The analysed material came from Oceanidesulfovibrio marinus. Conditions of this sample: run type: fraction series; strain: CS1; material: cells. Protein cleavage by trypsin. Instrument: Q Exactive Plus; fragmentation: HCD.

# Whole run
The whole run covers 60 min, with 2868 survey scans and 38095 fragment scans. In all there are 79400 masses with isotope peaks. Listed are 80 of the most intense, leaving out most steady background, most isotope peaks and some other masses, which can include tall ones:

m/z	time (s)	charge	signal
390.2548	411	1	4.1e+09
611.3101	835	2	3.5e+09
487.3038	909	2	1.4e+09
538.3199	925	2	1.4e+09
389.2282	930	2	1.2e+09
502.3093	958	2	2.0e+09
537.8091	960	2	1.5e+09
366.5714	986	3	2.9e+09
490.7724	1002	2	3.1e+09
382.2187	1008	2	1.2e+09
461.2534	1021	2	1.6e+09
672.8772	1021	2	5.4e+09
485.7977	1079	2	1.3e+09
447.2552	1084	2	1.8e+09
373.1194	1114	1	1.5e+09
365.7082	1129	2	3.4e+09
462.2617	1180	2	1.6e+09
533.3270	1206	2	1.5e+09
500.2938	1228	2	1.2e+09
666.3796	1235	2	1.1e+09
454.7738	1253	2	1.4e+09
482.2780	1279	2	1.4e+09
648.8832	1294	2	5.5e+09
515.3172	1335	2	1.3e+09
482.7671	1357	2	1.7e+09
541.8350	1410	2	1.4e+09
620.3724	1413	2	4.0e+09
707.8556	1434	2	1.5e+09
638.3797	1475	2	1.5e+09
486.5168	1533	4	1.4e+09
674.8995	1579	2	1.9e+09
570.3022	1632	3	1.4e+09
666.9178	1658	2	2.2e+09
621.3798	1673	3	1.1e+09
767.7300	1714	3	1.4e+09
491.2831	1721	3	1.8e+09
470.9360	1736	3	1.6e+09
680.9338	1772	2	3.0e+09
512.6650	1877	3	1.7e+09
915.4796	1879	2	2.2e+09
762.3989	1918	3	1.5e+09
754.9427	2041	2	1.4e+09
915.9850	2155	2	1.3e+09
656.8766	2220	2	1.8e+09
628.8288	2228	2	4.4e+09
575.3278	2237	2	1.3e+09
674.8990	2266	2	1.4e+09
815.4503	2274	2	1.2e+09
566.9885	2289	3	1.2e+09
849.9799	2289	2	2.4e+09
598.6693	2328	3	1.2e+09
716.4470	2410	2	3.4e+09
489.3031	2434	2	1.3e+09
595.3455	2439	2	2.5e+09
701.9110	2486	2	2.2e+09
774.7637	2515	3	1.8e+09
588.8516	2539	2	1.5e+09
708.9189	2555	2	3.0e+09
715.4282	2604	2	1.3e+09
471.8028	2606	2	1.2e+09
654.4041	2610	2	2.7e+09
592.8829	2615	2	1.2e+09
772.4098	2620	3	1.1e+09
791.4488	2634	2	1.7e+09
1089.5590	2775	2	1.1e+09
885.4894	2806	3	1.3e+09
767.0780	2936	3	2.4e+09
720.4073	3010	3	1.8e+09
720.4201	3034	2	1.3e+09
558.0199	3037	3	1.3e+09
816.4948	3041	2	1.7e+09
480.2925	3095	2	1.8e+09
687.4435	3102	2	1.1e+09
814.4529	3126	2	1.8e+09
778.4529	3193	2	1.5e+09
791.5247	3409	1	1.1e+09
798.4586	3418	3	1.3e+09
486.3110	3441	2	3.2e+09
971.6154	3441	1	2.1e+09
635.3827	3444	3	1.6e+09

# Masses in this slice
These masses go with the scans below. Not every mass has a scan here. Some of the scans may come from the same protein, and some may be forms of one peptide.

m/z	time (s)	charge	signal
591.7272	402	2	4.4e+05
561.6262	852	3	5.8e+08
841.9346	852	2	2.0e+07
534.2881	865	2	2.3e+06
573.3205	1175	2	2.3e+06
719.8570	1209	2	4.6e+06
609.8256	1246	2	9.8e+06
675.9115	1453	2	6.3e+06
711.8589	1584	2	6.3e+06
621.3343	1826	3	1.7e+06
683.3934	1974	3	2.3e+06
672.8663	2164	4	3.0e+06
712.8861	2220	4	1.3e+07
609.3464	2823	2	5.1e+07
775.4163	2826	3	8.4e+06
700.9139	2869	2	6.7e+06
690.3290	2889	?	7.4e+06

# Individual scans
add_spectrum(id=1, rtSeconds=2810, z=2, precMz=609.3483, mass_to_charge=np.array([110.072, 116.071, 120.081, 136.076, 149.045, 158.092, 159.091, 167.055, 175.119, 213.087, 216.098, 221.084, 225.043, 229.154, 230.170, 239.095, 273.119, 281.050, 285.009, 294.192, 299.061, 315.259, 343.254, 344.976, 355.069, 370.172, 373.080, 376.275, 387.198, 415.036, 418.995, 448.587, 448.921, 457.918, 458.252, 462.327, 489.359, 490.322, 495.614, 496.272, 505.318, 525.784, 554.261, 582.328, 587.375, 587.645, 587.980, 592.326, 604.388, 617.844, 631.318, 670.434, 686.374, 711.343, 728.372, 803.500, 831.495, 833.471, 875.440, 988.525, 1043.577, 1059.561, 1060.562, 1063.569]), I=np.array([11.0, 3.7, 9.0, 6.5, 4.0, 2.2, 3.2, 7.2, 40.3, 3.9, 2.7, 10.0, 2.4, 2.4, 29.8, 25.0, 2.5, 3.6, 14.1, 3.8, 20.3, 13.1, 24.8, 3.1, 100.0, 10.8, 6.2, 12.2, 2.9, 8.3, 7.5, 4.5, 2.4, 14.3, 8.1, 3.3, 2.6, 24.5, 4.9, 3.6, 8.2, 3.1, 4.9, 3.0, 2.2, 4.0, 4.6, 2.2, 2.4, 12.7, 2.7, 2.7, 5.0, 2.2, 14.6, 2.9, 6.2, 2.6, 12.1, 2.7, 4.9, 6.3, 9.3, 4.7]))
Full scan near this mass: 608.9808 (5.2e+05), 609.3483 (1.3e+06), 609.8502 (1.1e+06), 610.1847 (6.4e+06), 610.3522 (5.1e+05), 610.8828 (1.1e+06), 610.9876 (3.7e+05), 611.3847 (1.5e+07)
Assignment: [+229.1629]-IFPPFPDR (confidence 99%)
Interpreted peaks:
175.119	y1
230.170	cleaved tag
343.254	b1
490.322	b2
728.372	y6
315.259	a1
875.440	y7
370.172	y3-NH3
120.081	immonium F
831.495	b5
1043.577	b7
554.261	internal-PPFPD
462.327	a2
387.198	y3
803.500	a5
631.318	y5
273.119	y2-NH3
158.092	y1-NH3
587.375	b3
711.343	y6-NH3

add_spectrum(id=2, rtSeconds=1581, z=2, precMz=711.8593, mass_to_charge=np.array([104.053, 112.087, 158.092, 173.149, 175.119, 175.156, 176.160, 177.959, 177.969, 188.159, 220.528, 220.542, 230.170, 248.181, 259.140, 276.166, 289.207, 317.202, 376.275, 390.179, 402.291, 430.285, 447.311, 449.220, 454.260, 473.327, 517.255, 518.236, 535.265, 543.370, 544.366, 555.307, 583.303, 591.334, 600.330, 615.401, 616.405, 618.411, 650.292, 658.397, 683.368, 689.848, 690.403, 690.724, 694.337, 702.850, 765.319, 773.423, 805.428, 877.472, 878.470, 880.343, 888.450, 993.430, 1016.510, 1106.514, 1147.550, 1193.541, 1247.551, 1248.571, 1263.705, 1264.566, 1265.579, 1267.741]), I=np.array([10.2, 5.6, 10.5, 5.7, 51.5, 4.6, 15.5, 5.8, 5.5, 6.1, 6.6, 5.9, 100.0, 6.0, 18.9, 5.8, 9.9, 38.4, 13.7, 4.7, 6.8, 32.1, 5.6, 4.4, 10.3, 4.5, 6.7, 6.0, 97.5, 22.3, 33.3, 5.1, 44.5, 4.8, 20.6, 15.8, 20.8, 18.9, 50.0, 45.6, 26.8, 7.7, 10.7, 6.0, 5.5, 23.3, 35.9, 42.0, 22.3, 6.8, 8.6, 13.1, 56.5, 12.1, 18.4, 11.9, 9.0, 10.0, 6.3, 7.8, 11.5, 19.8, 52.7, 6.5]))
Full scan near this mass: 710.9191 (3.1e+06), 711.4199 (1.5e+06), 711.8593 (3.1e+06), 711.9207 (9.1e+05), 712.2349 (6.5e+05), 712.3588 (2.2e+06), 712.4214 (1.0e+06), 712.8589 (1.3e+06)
Assignment: [+229.1629]-SLIDDDQMTR (confidence 99%)
Interpreted peaks:
230.170	cleaved tag
535.265	y4
888.450	b6
175.119	y1
650.292	y5
658.397	b4
773.423	b5
317.202	b1
765.319	y6
430.285	b2
702.850	prec-H2O++
543.370	b3
259.140	y2-NH3
1016.510	b7
880.343	y7
993.430	y8
1106.514	y9
158.092	y1-NH3
104.053	immonium M
289.207	a1
1147.550	b8
402.291	a2
517.255	y4-H2O
518.236	y4-NH3
276.166	y2
112.087	immonium R-NH3
390.179	y3-NH3

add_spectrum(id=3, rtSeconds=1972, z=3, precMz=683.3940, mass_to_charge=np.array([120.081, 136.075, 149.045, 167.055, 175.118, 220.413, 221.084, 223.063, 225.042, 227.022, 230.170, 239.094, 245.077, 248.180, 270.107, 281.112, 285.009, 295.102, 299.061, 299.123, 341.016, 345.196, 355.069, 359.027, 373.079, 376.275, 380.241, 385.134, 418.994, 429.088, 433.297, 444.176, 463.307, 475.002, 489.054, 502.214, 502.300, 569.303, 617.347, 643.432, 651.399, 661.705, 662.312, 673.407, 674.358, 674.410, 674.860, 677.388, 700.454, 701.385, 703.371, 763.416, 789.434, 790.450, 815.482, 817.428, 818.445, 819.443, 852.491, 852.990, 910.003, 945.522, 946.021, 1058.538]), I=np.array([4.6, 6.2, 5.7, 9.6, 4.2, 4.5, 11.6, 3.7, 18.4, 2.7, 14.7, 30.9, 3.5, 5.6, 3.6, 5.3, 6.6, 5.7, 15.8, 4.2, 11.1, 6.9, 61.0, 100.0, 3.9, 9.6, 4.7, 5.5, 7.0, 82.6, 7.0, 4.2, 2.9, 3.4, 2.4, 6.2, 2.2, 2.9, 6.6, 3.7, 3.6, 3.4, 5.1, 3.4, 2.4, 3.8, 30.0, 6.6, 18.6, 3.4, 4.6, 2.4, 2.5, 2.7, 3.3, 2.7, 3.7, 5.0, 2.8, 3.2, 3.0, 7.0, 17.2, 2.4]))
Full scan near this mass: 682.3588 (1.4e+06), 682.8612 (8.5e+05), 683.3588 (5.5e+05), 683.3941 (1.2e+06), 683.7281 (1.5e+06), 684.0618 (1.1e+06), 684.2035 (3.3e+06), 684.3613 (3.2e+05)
Assignment: [+229.1629]-DGK[+229.1629]PFTEDGPLGK[+229.1629] (confidence 99%)
Interpreted peaks:
674.860	b8++
700.454	y5
230.170	cleaved tag
376.275	y1
433.297	y2
345.196	b1
677.388	prec-H2O+++
617.347	b7++
380.241	b3++
120.081	immonium F
703.371	b9++
643.432	y4
815.482	y6
852.990	y12++ iso1
852.491	y12++
502.300	b5++

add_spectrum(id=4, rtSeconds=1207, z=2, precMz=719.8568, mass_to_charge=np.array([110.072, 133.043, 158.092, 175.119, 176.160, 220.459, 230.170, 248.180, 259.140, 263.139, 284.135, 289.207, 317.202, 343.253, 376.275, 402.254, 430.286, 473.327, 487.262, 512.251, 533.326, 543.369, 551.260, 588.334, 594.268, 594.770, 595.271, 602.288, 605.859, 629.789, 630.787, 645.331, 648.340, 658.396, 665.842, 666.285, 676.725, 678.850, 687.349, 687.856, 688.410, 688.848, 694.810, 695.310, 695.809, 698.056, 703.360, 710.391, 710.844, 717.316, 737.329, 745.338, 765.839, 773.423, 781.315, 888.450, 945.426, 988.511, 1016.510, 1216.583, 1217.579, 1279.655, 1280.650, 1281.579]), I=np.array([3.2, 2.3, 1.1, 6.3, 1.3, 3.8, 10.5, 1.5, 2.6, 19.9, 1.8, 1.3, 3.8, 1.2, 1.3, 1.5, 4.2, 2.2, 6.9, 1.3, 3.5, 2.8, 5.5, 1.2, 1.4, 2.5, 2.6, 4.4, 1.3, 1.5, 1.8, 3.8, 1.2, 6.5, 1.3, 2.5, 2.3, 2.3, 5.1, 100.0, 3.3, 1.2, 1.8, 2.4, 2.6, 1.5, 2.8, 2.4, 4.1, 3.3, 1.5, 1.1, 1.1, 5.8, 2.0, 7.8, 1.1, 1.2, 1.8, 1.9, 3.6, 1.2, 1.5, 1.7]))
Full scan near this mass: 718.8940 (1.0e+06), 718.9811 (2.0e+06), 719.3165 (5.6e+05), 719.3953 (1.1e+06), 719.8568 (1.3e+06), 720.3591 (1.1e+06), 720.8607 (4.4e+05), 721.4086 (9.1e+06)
Against scan 2, the neutral mass is about 16.00 Da heavier. The peaks in common include scan 2's b1, b2, b3, b4, b5, b6, b7 and y1. Shifted by that mass: scan 2's y4 to 551.260, y5 to 666.285, y6 to 781.315.
Assignment: [+229.1629]-SLIDDDQM[+15.9949]TR (confidence 99%)
Interpreted peaks:
687.856	prec-CH4SO++
230.170	cleaved tag
888.450	b6
487.262	y4-CH4SO
658.396	b4
175.119	y1
773.423	b5
551.260	y4
602.288	y5-CH4SO
430.286	b2
710.844	prec-H2O++
317.202	b1
717.316	y6-CH4SO
543.369	b3
259.140	y2-NH3
666.285	y5
781.315	y6
1016.510	b7
289.207	a1
988.511	a7
158.092	y1-NH3
945.426	y8-CH4SO

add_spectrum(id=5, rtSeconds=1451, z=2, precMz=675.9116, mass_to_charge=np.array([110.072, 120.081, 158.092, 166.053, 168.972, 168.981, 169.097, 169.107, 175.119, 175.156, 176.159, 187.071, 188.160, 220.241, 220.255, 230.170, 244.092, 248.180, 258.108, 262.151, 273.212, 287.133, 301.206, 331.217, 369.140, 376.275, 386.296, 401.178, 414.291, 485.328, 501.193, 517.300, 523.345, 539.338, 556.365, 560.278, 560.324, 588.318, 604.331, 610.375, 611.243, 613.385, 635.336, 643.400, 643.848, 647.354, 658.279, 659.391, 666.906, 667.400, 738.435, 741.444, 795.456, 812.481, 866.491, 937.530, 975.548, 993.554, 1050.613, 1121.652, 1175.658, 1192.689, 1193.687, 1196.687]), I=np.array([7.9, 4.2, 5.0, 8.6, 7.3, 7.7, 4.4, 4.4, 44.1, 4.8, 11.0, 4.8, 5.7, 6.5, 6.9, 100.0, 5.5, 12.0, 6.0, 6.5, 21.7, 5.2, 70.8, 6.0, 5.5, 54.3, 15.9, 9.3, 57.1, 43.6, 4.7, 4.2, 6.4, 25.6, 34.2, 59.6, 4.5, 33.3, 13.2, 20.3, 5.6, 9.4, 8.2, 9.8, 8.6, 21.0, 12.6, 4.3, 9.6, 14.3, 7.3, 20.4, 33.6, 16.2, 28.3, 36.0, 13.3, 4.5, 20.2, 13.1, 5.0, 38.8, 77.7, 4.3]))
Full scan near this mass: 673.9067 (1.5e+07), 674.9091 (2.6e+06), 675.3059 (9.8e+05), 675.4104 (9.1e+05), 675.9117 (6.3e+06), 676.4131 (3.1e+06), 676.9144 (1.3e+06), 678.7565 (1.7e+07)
Assignment: [+229.1629]-AIAAGQAYK[+229.1629] (confidence 99%)
Interpreted peaks:
230.170	cleaved tag
301.206	b1
414.291	b2
376.275	y1
485.328	b3
937.530	y7
556.365	b4
795.456	y5
866.491	y6
539.338	y2
273.212	a1
741.444	b6
610.375	y3
1050.613	y8
812.481	b7
386.296	a2
667.400	prec-NH3++
975.548	b8
666.906	prec-H2O++
613.385	b5
738.435	y4
517.300	y8-NH3++

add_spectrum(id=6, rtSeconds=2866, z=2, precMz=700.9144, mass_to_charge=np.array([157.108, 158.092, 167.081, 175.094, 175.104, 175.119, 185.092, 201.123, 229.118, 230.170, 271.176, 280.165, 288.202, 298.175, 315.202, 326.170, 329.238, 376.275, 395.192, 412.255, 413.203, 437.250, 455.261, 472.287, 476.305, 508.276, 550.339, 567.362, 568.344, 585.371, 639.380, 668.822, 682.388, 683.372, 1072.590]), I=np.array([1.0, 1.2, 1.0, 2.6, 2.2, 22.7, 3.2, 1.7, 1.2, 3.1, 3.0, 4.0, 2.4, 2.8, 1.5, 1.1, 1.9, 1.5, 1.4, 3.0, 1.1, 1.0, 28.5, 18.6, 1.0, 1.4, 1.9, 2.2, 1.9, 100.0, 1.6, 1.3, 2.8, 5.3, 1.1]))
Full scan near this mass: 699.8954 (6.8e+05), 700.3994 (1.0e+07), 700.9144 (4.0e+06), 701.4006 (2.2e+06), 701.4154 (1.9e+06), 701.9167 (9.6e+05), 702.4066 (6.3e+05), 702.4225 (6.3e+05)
Assignment: [+229.1629]-VFLFDSSK[+229.1629] (confidence 40%)
Interpreted peaks:
230.170	cleaved tag
329.238	b1
550.339	y3
376.275	y1
1072.590	y7
476.305	b2

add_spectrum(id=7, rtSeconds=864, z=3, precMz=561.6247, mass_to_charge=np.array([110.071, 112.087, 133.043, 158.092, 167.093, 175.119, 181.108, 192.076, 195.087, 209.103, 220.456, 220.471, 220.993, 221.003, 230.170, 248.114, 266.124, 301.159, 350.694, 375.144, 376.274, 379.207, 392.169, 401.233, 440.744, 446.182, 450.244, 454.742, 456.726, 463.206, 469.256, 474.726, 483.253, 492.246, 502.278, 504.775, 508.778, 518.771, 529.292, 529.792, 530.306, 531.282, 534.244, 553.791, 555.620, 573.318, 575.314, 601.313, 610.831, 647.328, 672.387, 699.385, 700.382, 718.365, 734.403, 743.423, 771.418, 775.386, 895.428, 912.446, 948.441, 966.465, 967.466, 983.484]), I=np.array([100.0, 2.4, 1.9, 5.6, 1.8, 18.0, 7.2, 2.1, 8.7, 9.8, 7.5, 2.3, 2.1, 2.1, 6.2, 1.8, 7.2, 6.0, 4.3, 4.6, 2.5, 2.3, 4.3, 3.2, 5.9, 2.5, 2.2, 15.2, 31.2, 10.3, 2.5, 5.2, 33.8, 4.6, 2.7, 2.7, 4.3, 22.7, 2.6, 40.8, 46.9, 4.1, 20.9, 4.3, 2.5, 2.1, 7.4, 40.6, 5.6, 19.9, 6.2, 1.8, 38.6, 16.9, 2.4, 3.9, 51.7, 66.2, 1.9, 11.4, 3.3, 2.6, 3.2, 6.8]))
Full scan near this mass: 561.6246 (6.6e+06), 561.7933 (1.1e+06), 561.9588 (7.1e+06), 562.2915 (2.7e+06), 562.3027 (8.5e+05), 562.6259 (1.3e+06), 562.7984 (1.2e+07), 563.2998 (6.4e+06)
Assignment: [+229.1629]-GNEAVAHGALAAGC[+57.0215]R (confidence 99%)
Interpreted peaks:
110.071	immonium H
775.386	y8
771.418	b6
601.313	b4
700.382	b5
483.253	b8++
456.726	y9++
518.771	b9++
534.244	y5
647.328	y6
175.119	y1
718.365	y7
454.742	b7++
912.446	y9
463.206	y4
209.103	internal-AH
195.087	internal-HG
575.314	b10++
266.124	internal-AHG
181.108	internal-AH-CO
983.484	y10
672.387	a5
230.170	cleaved tag
610.831	b11++
158.092	y1-NH3
375.144	y3-NH3
492.246	y10++
392.169	y3
743.423	a6
401.233	b2
502.278	a3
555.620	prec-H2O+++
446.182	y4-NH3
112.087	immonium R-NH3
379.207	internal-AVAH
573.318	a4
133.043	immonium C(cam)
167.093	internal-HG-CO

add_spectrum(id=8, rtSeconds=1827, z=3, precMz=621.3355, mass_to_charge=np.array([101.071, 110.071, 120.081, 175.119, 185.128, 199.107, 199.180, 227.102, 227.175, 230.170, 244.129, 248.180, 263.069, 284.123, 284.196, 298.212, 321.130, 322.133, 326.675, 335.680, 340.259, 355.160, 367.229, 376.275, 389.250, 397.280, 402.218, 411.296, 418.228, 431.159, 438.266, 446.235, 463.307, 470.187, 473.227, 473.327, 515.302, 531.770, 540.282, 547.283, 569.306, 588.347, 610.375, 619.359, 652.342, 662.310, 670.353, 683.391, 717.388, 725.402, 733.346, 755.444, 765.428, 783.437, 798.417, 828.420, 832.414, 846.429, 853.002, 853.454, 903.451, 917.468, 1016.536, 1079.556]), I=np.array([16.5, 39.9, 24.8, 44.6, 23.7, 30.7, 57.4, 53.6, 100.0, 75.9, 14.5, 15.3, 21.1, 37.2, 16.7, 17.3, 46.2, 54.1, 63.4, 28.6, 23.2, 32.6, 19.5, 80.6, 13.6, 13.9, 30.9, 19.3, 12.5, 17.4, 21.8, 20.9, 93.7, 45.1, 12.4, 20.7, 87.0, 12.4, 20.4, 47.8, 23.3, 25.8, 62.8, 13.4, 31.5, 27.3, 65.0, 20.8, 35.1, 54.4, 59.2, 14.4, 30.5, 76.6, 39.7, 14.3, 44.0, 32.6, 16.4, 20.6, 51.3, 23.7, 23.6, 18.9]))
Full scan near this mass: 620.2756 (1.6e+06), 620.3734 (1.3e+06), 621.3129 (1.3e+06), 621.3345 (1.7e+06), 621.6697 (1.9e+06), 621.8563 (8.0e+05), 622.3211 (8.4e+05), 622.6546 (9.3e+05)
Assignment: [+229.1629]-HAMTLPEQDFSK[+229.1629] (confidence 99%)
Interpreted peaks:
463.307	y2
376.275	y1
783.437	b5
230.170	cleaved tag
670.353	b4
326.675	b4-H2O++
610.375	y3
725.402	y4
470.187	internal-PEQD
110.071	immonium H
355.160	internal-PEQ
652.342	b4-H2O
765.428	b5-H2O
335.680	b4++
120.081	immonium F
569.306	b3
438.266	b2
853.454	y5
540.282	y7++
367.229	b1
1079.556	y7
101.071	immonium Q
755.444	a5
418.228	y5-H2O++
531.770	y7-NH3++

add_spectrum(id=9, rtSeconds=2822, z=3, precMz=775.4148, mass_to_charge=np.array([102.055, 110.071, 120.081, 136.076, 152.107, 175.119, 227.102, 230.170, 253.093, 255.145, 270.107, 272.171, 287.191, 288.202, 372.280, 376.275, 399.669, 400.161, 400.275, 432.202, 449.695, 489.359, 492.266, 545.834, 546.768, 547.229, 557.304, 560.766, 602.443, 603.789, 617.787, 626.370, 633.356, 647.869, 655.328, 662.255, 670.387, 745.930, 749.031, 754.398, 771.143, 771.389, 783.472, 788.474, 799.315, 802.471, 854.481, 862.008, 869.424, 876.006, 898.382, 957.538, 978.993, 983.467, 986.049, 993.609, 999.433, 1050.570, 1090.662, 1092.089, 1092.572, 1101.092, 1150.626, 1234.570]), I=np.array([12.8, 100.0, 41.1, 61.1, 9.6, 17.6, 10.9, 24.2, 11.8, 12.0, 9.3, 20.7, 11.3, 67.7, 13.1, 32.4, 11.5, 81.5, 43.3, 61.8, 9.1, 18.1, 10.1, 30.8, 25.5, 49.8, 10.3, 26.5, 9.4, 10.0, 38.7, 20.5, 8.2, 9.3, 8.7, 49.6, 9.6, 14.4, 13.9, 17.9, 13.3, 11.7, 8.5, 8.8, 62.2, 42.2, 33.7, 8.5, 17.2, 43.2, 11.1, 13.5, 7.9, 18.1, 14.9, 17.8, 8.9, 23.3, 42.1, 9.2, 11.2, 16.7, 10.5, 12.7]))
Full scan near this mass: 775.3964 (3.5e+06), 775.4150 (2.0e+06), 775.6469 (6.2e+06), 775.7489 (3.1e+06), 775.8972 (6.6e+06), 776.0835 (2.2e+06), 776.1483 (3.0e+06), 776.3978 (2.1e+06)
Assignment: [+229.1629]-FDYVN[+0.9840]GGHNPPIIIGPDIR (confidence 99%)
Interpreted peaks:
110.071	immonium H
288.202	y2
136.076	immonium Y
1090.662	y10
120.081	immonium F
617.787	b9++
545.834	y10++
560.766	b8++
230.170	cleaved tag
983.467	b7
754.398	b4
993.609	y9
175.119	y1
869.424	b5
1234.570	b9
771.389	b12++
557.304	y5
492.266	b2
670.387	y6
270.107	internal-GPD
655.328	b3
783.472	y7

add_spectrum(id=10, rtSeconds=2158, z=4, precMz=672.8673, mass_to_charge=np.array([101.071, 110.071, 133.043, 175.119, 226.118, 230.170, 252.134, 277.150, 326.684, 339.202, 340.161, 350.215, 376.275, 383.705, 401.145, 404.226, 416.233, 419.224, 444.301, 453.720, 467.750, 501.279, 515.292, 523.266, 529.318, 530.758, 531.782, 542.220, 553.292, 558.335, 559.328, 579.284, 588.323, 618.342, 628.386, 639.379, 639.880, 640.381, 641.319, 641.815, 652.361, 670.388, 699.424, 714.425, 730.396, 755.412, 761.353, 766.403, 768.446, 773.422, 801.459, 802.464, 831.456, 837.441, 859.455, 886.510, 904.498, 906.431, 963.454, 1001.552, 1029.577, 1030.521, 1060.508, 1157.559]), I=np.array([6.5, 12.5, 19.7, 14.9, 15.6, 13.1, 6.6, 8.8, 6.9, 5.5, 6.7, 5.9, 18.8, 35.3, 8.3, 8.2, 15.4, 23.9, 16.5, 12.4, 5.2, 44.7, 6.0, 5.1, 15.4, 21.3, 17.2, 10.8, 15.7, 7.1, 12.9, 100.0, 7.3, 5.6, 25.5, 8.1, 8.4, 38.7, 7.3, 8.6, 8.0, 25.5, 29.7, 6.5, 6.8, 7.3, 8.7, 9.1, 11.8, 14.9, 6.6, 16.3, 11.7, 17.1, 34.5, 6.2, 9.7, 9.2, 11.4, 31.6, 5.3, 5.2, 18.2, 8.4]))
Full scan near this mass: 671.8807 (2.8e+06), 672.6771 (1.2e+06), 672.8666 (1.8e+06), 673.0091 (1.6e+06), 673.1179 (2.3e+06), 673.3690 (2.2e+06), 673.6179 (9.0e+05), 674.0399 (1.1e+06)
Assignment: [+229.1629]-ADHVNAPQLGNLEVPPHPGVLER (confidence 99%)
Interpreted peaks:
501.279	y9++
383.705	b5++
1001.552	y9
670.388	y6
419.224	b6++
531.782	b8++
837.441	b6
553.292	b3
416.233	b2
175.119	y1
230.170	cleaved tag
110.071	immonium H
904.498	y8
766.403	b5
277.150	b3++
404.226	y7++
652.361	b4
588.323	b9++
326.684	b4++
730.396	b12++
101.071	immonium Q
339.202	internal-PQL
467.750	b7++
523.266	b8-NH3++
Further peaks fit a co-eluting peptide: [+229.1629]-LEEATIQNSSGVLQAAR, charge 3, m/z 672.70; its peaks: y5 558.335, y7 714.425, b5 773.422, y8 801.459, b6 886.510

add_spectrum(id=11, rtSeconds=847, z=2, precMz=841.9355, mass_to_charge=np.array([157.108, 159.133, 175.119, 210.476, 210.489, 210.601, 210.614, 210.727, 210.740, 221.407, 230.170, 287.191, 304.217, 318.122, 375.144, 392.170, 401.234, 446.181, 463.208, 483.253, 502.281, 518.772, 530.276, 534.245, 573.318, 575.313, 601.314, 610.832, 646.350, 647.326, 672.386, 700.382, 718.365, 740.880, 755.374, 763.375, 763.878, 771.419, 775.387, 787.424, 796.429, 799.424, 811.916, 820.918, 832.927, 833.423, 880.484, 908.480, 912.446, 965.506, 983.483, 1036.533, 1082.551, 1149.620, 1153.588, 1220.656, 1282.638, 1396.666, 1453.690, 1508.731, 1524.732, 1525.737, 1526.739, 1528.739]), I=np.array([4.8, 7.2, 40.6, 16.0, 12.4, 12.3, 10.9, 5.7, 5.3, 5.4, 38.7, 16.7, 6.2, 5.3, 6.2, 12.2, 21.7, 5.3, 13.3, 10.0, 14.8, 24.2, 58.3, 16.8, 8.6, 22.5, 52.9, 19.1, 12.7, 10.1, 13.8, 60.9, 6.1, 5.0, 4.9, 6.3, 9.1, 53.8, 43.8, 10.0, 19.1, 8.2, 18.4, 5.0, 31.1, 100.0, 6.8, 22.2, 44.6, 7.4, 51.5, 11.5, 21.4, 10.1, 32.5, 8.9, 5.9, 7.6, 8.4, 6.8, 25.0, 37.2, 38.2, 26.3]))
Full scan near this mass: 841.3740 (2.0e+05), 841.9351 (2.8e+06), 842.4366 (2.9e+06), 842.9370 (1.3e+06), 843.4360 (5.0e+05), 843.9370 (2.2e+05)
Same neutral mass as scan 7, at another charge and at about the same time. Recurring here: scan 7's y3, y4, y5, y6, y7, y8, y9 and y10.
Assignment: [+229.1629]-GNEAVAHGALAAGC[+57.0215]R (confidence 99%)
Interpreted peaks:
833.423	prec-NH3++
700.382	b5
530.276	b3
771.419	b6
601.314	b4
983.483	y10
912.446	y9
775.387	y8
175.119	y1
230.170	cleaved tag
1153.588	y12
832.927	prec-H2O++
518.772	b9++
575.313	b10++
908.480	b7
401.234	b2
1082.551	y11
610.832	b11++
534.245	y5
287.191	b1
502.281	a3
672.386	a5
463.208	y4
646.350	b12++
392.170	y3
1036.533	b9
1149.620	b10
647.326	y6
483.253	b8++
1220.656	b11
573.318	a4
1396.666	y14
965.506	b8
880.484	a7
375.144	y3-NH3
718.365	y7
1282.638	y13
446.181	y4-NH3
318.122	y2-NH3
157.108	y1-H2O

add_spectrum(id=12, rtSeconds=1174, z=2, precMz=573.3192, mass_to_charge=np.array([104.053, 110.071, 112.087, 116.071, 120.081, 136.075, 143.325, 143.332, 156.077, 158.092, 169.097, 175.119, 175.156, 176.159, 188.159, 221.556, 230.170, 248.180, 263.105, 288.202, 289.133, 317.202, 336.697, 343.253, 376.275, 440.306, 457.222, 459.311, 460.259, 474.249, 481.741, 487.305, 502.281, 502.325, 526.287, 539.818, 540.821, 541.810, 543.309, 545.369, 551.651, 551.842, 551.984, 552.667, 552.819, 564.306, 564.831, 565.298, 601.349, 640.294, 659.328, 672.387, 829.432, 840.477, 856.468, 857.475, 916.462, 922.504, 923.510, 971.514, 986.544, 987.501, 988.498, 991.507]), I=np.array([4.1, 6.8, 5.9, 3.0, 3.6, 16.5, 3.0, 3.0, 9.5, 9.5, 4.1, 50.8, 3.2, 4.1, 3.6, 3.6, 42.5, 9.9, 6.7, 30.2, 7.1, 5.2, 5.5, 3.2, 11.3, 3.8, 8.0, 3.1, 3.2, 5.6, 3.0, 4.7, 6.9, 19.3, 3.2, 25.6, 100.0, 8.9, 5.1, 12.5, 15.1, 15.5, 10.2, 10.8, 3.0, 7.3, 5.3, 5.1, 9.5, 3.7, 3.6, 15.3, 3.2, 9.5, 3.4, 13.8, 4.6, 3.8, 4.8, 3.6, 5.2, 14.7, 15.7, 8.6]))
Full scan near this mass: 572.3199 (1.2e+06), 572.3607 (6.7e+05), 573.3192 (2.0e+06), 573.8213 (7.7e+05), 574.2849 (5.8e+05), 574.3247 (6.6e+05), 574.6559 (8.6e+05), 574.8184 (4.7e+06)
Assignment: [+229.1629]-SGINAPAMR (confidence 99%)
Interpreted peaks:
175.119	y1
230.170	cleaved tag
672.387	b5
158.092	y1-NH3
840.477	b7
601.349	b4
457.222	y4-NH3
564.306	prec-H2O++
289.133	y2-NH3
112.087	immonium R-NH3
474.249	y4
317.202	b1
487.305	b3
104.053	immonium M
659.328	y6
971.514	b8
829.432	y8
459.311	a3

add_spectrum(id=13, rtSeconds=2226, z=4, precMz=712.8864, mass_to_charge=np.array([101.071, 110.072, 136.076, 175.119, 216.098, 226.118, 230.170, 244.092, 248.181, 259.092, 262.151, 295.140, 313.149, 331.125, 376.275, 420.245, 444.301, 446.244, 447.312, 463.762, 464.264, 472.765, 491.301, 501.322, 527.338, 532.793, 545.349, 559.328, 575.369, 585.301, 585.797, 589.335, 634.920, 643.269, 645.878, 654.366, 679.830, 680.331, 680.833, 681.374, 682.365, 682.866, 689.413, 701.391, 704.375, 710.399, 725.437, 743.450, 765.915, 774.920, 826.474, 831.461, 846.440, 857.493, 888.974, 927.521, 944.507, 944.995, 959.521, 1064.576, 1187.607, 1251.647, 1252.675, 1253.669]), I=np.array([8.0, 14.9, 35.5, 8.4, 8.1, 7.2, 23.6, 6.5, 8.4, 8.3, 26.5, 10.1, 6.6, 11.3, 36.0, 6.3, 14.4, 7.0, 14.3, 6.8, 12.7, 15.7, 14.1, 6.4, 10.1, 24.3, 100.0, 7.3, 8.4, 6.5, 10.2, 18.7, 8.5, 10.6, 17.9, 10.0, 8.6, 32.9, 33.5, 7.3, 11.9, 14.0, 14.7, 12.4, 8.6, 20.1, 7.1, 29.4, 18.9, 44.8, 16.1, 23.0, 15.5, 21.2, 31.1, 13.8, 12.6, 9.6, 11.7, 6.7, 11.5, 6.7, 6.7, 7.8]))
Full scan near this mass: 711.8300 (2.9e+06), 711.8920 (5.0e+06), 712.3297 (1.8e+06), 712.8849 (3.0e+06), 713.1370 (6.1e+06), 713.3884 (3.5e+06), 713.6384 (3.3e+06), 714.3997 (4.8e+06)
Assignment: [+229.1629]-TLTPTNSQDIEEILHTHNQAK[+229.1629] (confidence 99%)
Interpreted peaks:
545.349	b3
774.920	y11++
376.275	y1
888.974	y13++
743.450	b5
532.793	y7++
230.170	cleaved tag
831.461	y12++
857.493	b6
710.399	y10++
765.915	y11-H2O++
589.335	y8++
645.878	y9++
826.474	y5
110.072	immonium H
689.413	y4
444.301	b2
447.312	y2
927.521	y6
464.264	y6++
701.391	y10-H2O++
1187.607	b9
331.125	internal-SQD
643.269	internal-PTNSQD
295.140	internal-PTN-H2O
527.338	b3-H2O
575.369	y3
259.092	internal-EE
216.098	internal-TN
101.071	immonium Q
725.437	b5-H2O
1064.576	y7
313.149	internal-PTN
244.092	internal-QD

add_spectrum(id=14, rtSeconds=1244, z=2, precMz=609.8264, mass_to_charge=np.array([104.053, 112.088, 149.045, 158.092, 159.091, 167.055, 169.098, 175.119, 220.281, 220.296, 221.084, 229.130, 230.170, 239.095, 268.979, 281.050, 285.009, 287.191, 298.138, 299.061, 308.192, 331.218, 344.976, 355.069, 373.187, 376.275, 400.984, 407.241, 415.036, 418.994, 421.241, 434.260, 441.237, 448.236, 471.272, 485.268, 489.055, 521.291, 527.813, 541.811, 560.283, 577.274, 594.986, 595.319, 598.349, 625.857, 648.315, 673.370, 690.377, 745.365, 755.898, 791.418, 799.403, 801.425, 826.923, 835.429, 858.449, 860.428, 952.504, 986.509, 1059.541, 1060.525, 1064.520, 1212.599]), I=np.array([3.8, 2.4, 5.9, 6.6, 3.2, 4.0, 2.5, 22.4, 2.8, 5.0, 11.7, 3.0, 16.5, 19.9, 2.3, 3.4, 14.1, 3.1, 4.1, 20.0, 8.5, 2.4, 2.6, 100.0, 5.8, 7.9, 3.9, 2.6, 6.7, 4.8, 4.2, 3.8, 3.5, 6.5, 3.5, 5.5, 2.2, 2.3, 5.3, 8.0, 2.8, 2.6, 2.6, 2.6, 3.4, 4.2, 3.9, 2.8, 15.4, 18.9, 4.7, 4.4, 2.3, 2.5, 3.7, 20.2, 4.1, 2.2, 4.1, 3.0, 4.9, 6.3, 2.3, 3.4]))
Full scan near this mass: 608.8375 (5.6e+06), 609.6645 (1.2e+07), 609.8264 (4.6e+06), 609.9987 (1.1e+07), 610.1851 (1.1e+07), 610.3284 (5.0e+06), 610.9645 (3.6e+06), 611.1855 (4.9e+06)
Assignment: [+229.1629]-ESNIQGWR (confidence 85%)
Interpreted peaks:
175.119	y1
230.170	cleaved tag
158.092	y1-NH3
858.449	b6
159.091	immonium W
673.370	b4
560.283	b3
801.425	b5
112.088	immonium R-NH3
331.218	a1
860.428	y7
Further peaks fit a co-eluting peptide: [+229.1629]-TQRPEGAIPAEMAAR, charge 3, m/z 609.66; its peaks: y5 577.274, y7 745.365, y10 986.509, y12 1212.599

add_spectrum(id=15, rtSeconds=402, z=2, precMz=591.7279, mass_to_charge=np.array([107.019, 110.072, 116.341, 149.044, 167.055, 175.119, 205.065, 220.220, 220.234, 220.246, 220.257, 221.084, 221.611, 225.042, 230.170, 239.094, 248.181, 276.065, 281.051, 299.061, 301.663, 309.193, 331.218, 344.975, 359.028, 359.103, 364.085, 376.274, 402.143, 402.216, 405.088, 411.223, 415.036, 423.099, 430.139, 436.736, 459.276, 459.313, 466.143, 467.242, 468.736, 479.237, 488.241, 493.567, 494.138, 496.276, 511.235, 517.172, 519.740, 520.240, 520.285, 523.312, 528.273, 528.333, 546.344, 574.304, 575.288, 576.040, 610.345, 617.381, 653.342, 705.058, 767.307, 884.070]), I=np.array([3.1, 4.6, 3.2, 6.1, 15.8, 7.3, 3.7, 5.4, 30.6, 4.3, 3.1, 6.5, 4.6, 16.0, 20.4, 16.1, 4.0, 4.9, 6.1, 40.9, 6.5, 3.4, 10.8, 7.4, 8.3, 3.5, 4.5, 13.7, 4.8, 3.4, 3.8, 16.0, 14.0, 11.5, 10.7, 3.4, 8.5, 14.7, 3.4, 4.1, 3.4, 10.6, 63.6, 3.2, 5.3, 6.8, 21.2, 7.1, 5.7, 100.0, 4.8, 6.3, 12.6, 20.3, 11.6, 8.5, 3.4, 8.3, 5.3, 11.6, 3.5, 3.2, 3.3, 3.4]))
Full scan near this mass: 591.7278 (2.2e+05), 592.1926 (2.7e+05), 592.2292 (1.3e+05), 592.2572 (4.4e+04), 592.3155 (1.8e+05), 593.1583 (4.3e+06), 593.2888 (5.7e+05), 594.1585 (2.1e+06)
Assignment: unknown

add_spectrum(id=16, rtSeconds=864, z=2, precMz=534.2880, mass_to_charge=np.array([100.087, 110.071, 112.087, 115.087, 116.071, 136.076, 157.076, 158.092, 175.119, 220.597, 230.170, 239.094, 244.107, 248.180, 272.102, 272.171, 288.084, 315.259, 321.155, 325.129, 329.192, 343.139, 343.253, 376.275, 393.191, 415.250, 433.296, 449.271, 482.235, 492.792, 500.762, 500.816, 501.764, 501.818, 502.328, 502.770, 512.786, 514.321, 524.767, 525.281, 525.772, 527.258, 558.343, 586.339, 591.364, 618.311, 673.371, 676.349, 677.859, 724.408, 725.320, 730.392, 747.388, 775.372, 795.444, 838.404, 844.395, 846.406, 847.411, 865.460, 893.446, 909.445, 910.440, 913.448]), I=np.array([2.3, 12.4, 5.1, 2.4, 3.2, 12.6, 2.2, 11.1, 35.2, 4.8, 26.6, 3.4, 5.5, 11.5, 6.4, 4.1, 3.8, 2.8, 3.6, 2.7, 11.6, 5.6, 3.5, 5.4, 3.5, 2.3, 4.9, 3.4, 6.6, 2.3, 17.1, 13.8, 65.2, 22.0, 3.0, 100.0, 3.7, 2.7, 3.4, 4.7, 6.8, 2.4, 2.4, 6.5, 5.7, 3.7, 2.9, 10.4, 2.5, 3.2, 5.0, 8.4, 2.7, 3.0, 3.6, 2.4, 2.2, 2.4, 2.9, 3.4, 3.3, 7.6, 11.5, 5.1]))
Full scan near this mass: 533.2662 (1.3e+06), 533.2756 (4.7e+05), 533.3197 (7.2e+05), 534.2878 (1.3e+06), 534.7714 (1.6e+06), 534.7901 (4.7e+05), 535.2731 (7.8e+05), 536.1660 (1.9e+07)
Assignment: [+229.1629]-INESGYR (confidence 98%)
Interpreted peaks:
175.119	y1
230.170	cleaved tag
136.076	immonium Y
158.092	y1-NH3
730.392	b5
525.772	prec-NH3++
482.235	y4
586.339	b3
112.087	immonium R-NH3
725.320	y6
525.281	prec-H2O++
321.155	y2-NH3
343.253	b1
673.371	b4
315.259	a1
558.343	a3

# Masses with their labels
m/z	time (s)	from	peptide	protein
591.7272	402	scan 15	no label	-
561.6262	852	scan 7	[+229.1629]-GNEAVAHGALAAGC[+57.0215]R	vorB
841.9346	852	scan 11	[+229.1629]-GNEAVAHGALAAGC[+57.0215]R	vorB
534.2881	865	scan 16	[+229.1629]-INESGYR	RelA/SpoT domain-containing protein (A0ABX6NEV4)
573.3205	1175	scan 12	[+229.1629]-SGINAPAMR	asnB
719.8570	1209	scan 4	[+229.1629]-SLIDDDQM[+15.9949]TR	Cytochrome C (A0A6P1ZEJ1)
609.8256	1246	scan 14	[+229.1629]-ESNIQGWR	asnB
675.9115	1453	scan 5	[+229.1629]-AIAAGQAYK[+229.1629]	Cytochrome C (A0A6P1ZEJ1)
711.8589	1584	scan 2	[+229.1629]-SLIDDDQMTR	Cytochrome C (A0A6P1ZEJ1)
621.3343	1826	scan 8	[+229.1629]-HAMTLPEQDFSK[+229.1629]	HAMP domain-containing protein (A0ABX6NH38)
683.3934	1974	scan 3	[+229.1629]-DGK[+229.1629]PFTEDGPLGK[+229.1629]	Cytochrome C (A0A6P1ZEJ1)
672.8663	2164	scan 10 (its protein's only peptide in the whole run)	[+229.1629]-ADHVNAPQLGNLEVPPHPGVLER	rfaE2 (rests on one peptide)
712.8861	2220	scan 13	[+229.1629]-TLTPTNSQDIEEILHTHNQAK[+229.1629]	RelA/SpoT domain-containing protein (A0ABX6NEV4)
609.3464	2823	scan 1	[+229.1629]-IFPPFPDR	HAMP domain-containing protein (A0ABX6NH38)
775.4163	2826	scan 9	[+229.1629]-FDYVN[+0.9840]GGHNPPIIIGPDIR	HAMP domain-containing protein (A0ABX6NH38)
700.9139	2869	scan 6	[+229.1629]-VFLFDSSK[+229.1629] (only a guess)	HAMP domain-containing protein (A0ABX6NH38), if the peptide is right
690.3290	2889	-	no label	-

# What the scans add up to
- Scans 1, 8 and 9: 3 peptides of HAMP domain-containing protein (E8L03_09070, A0ABX6NH38). These scans cover residues 377-388, 456-463 and 563-581 of its 683 residues. Scan 6 may belong here too.
- Scans 2, 3, 4 and 5: 3 peptides of Cytochrome C (DQK91_18065, A0A6P1ZEJ1). These scans cover residues 273-282, 337-349 and 448-456 of its 546 residues.
- Scans 12 and 14: 2 peptides of asparagine synthase (glutamine-hydrolyzing) (asnB, A0ABX6NIH2). These scans cover residues 114-121 and 670-678 of its 695 residues.
- Scans 13 and 16: 2 peptides of RelA/SpoT domain-containing protein (E8L03_09400, A0ABX6NEV4). These scans cover residues 163-169 and 358-378 of its 425 residues.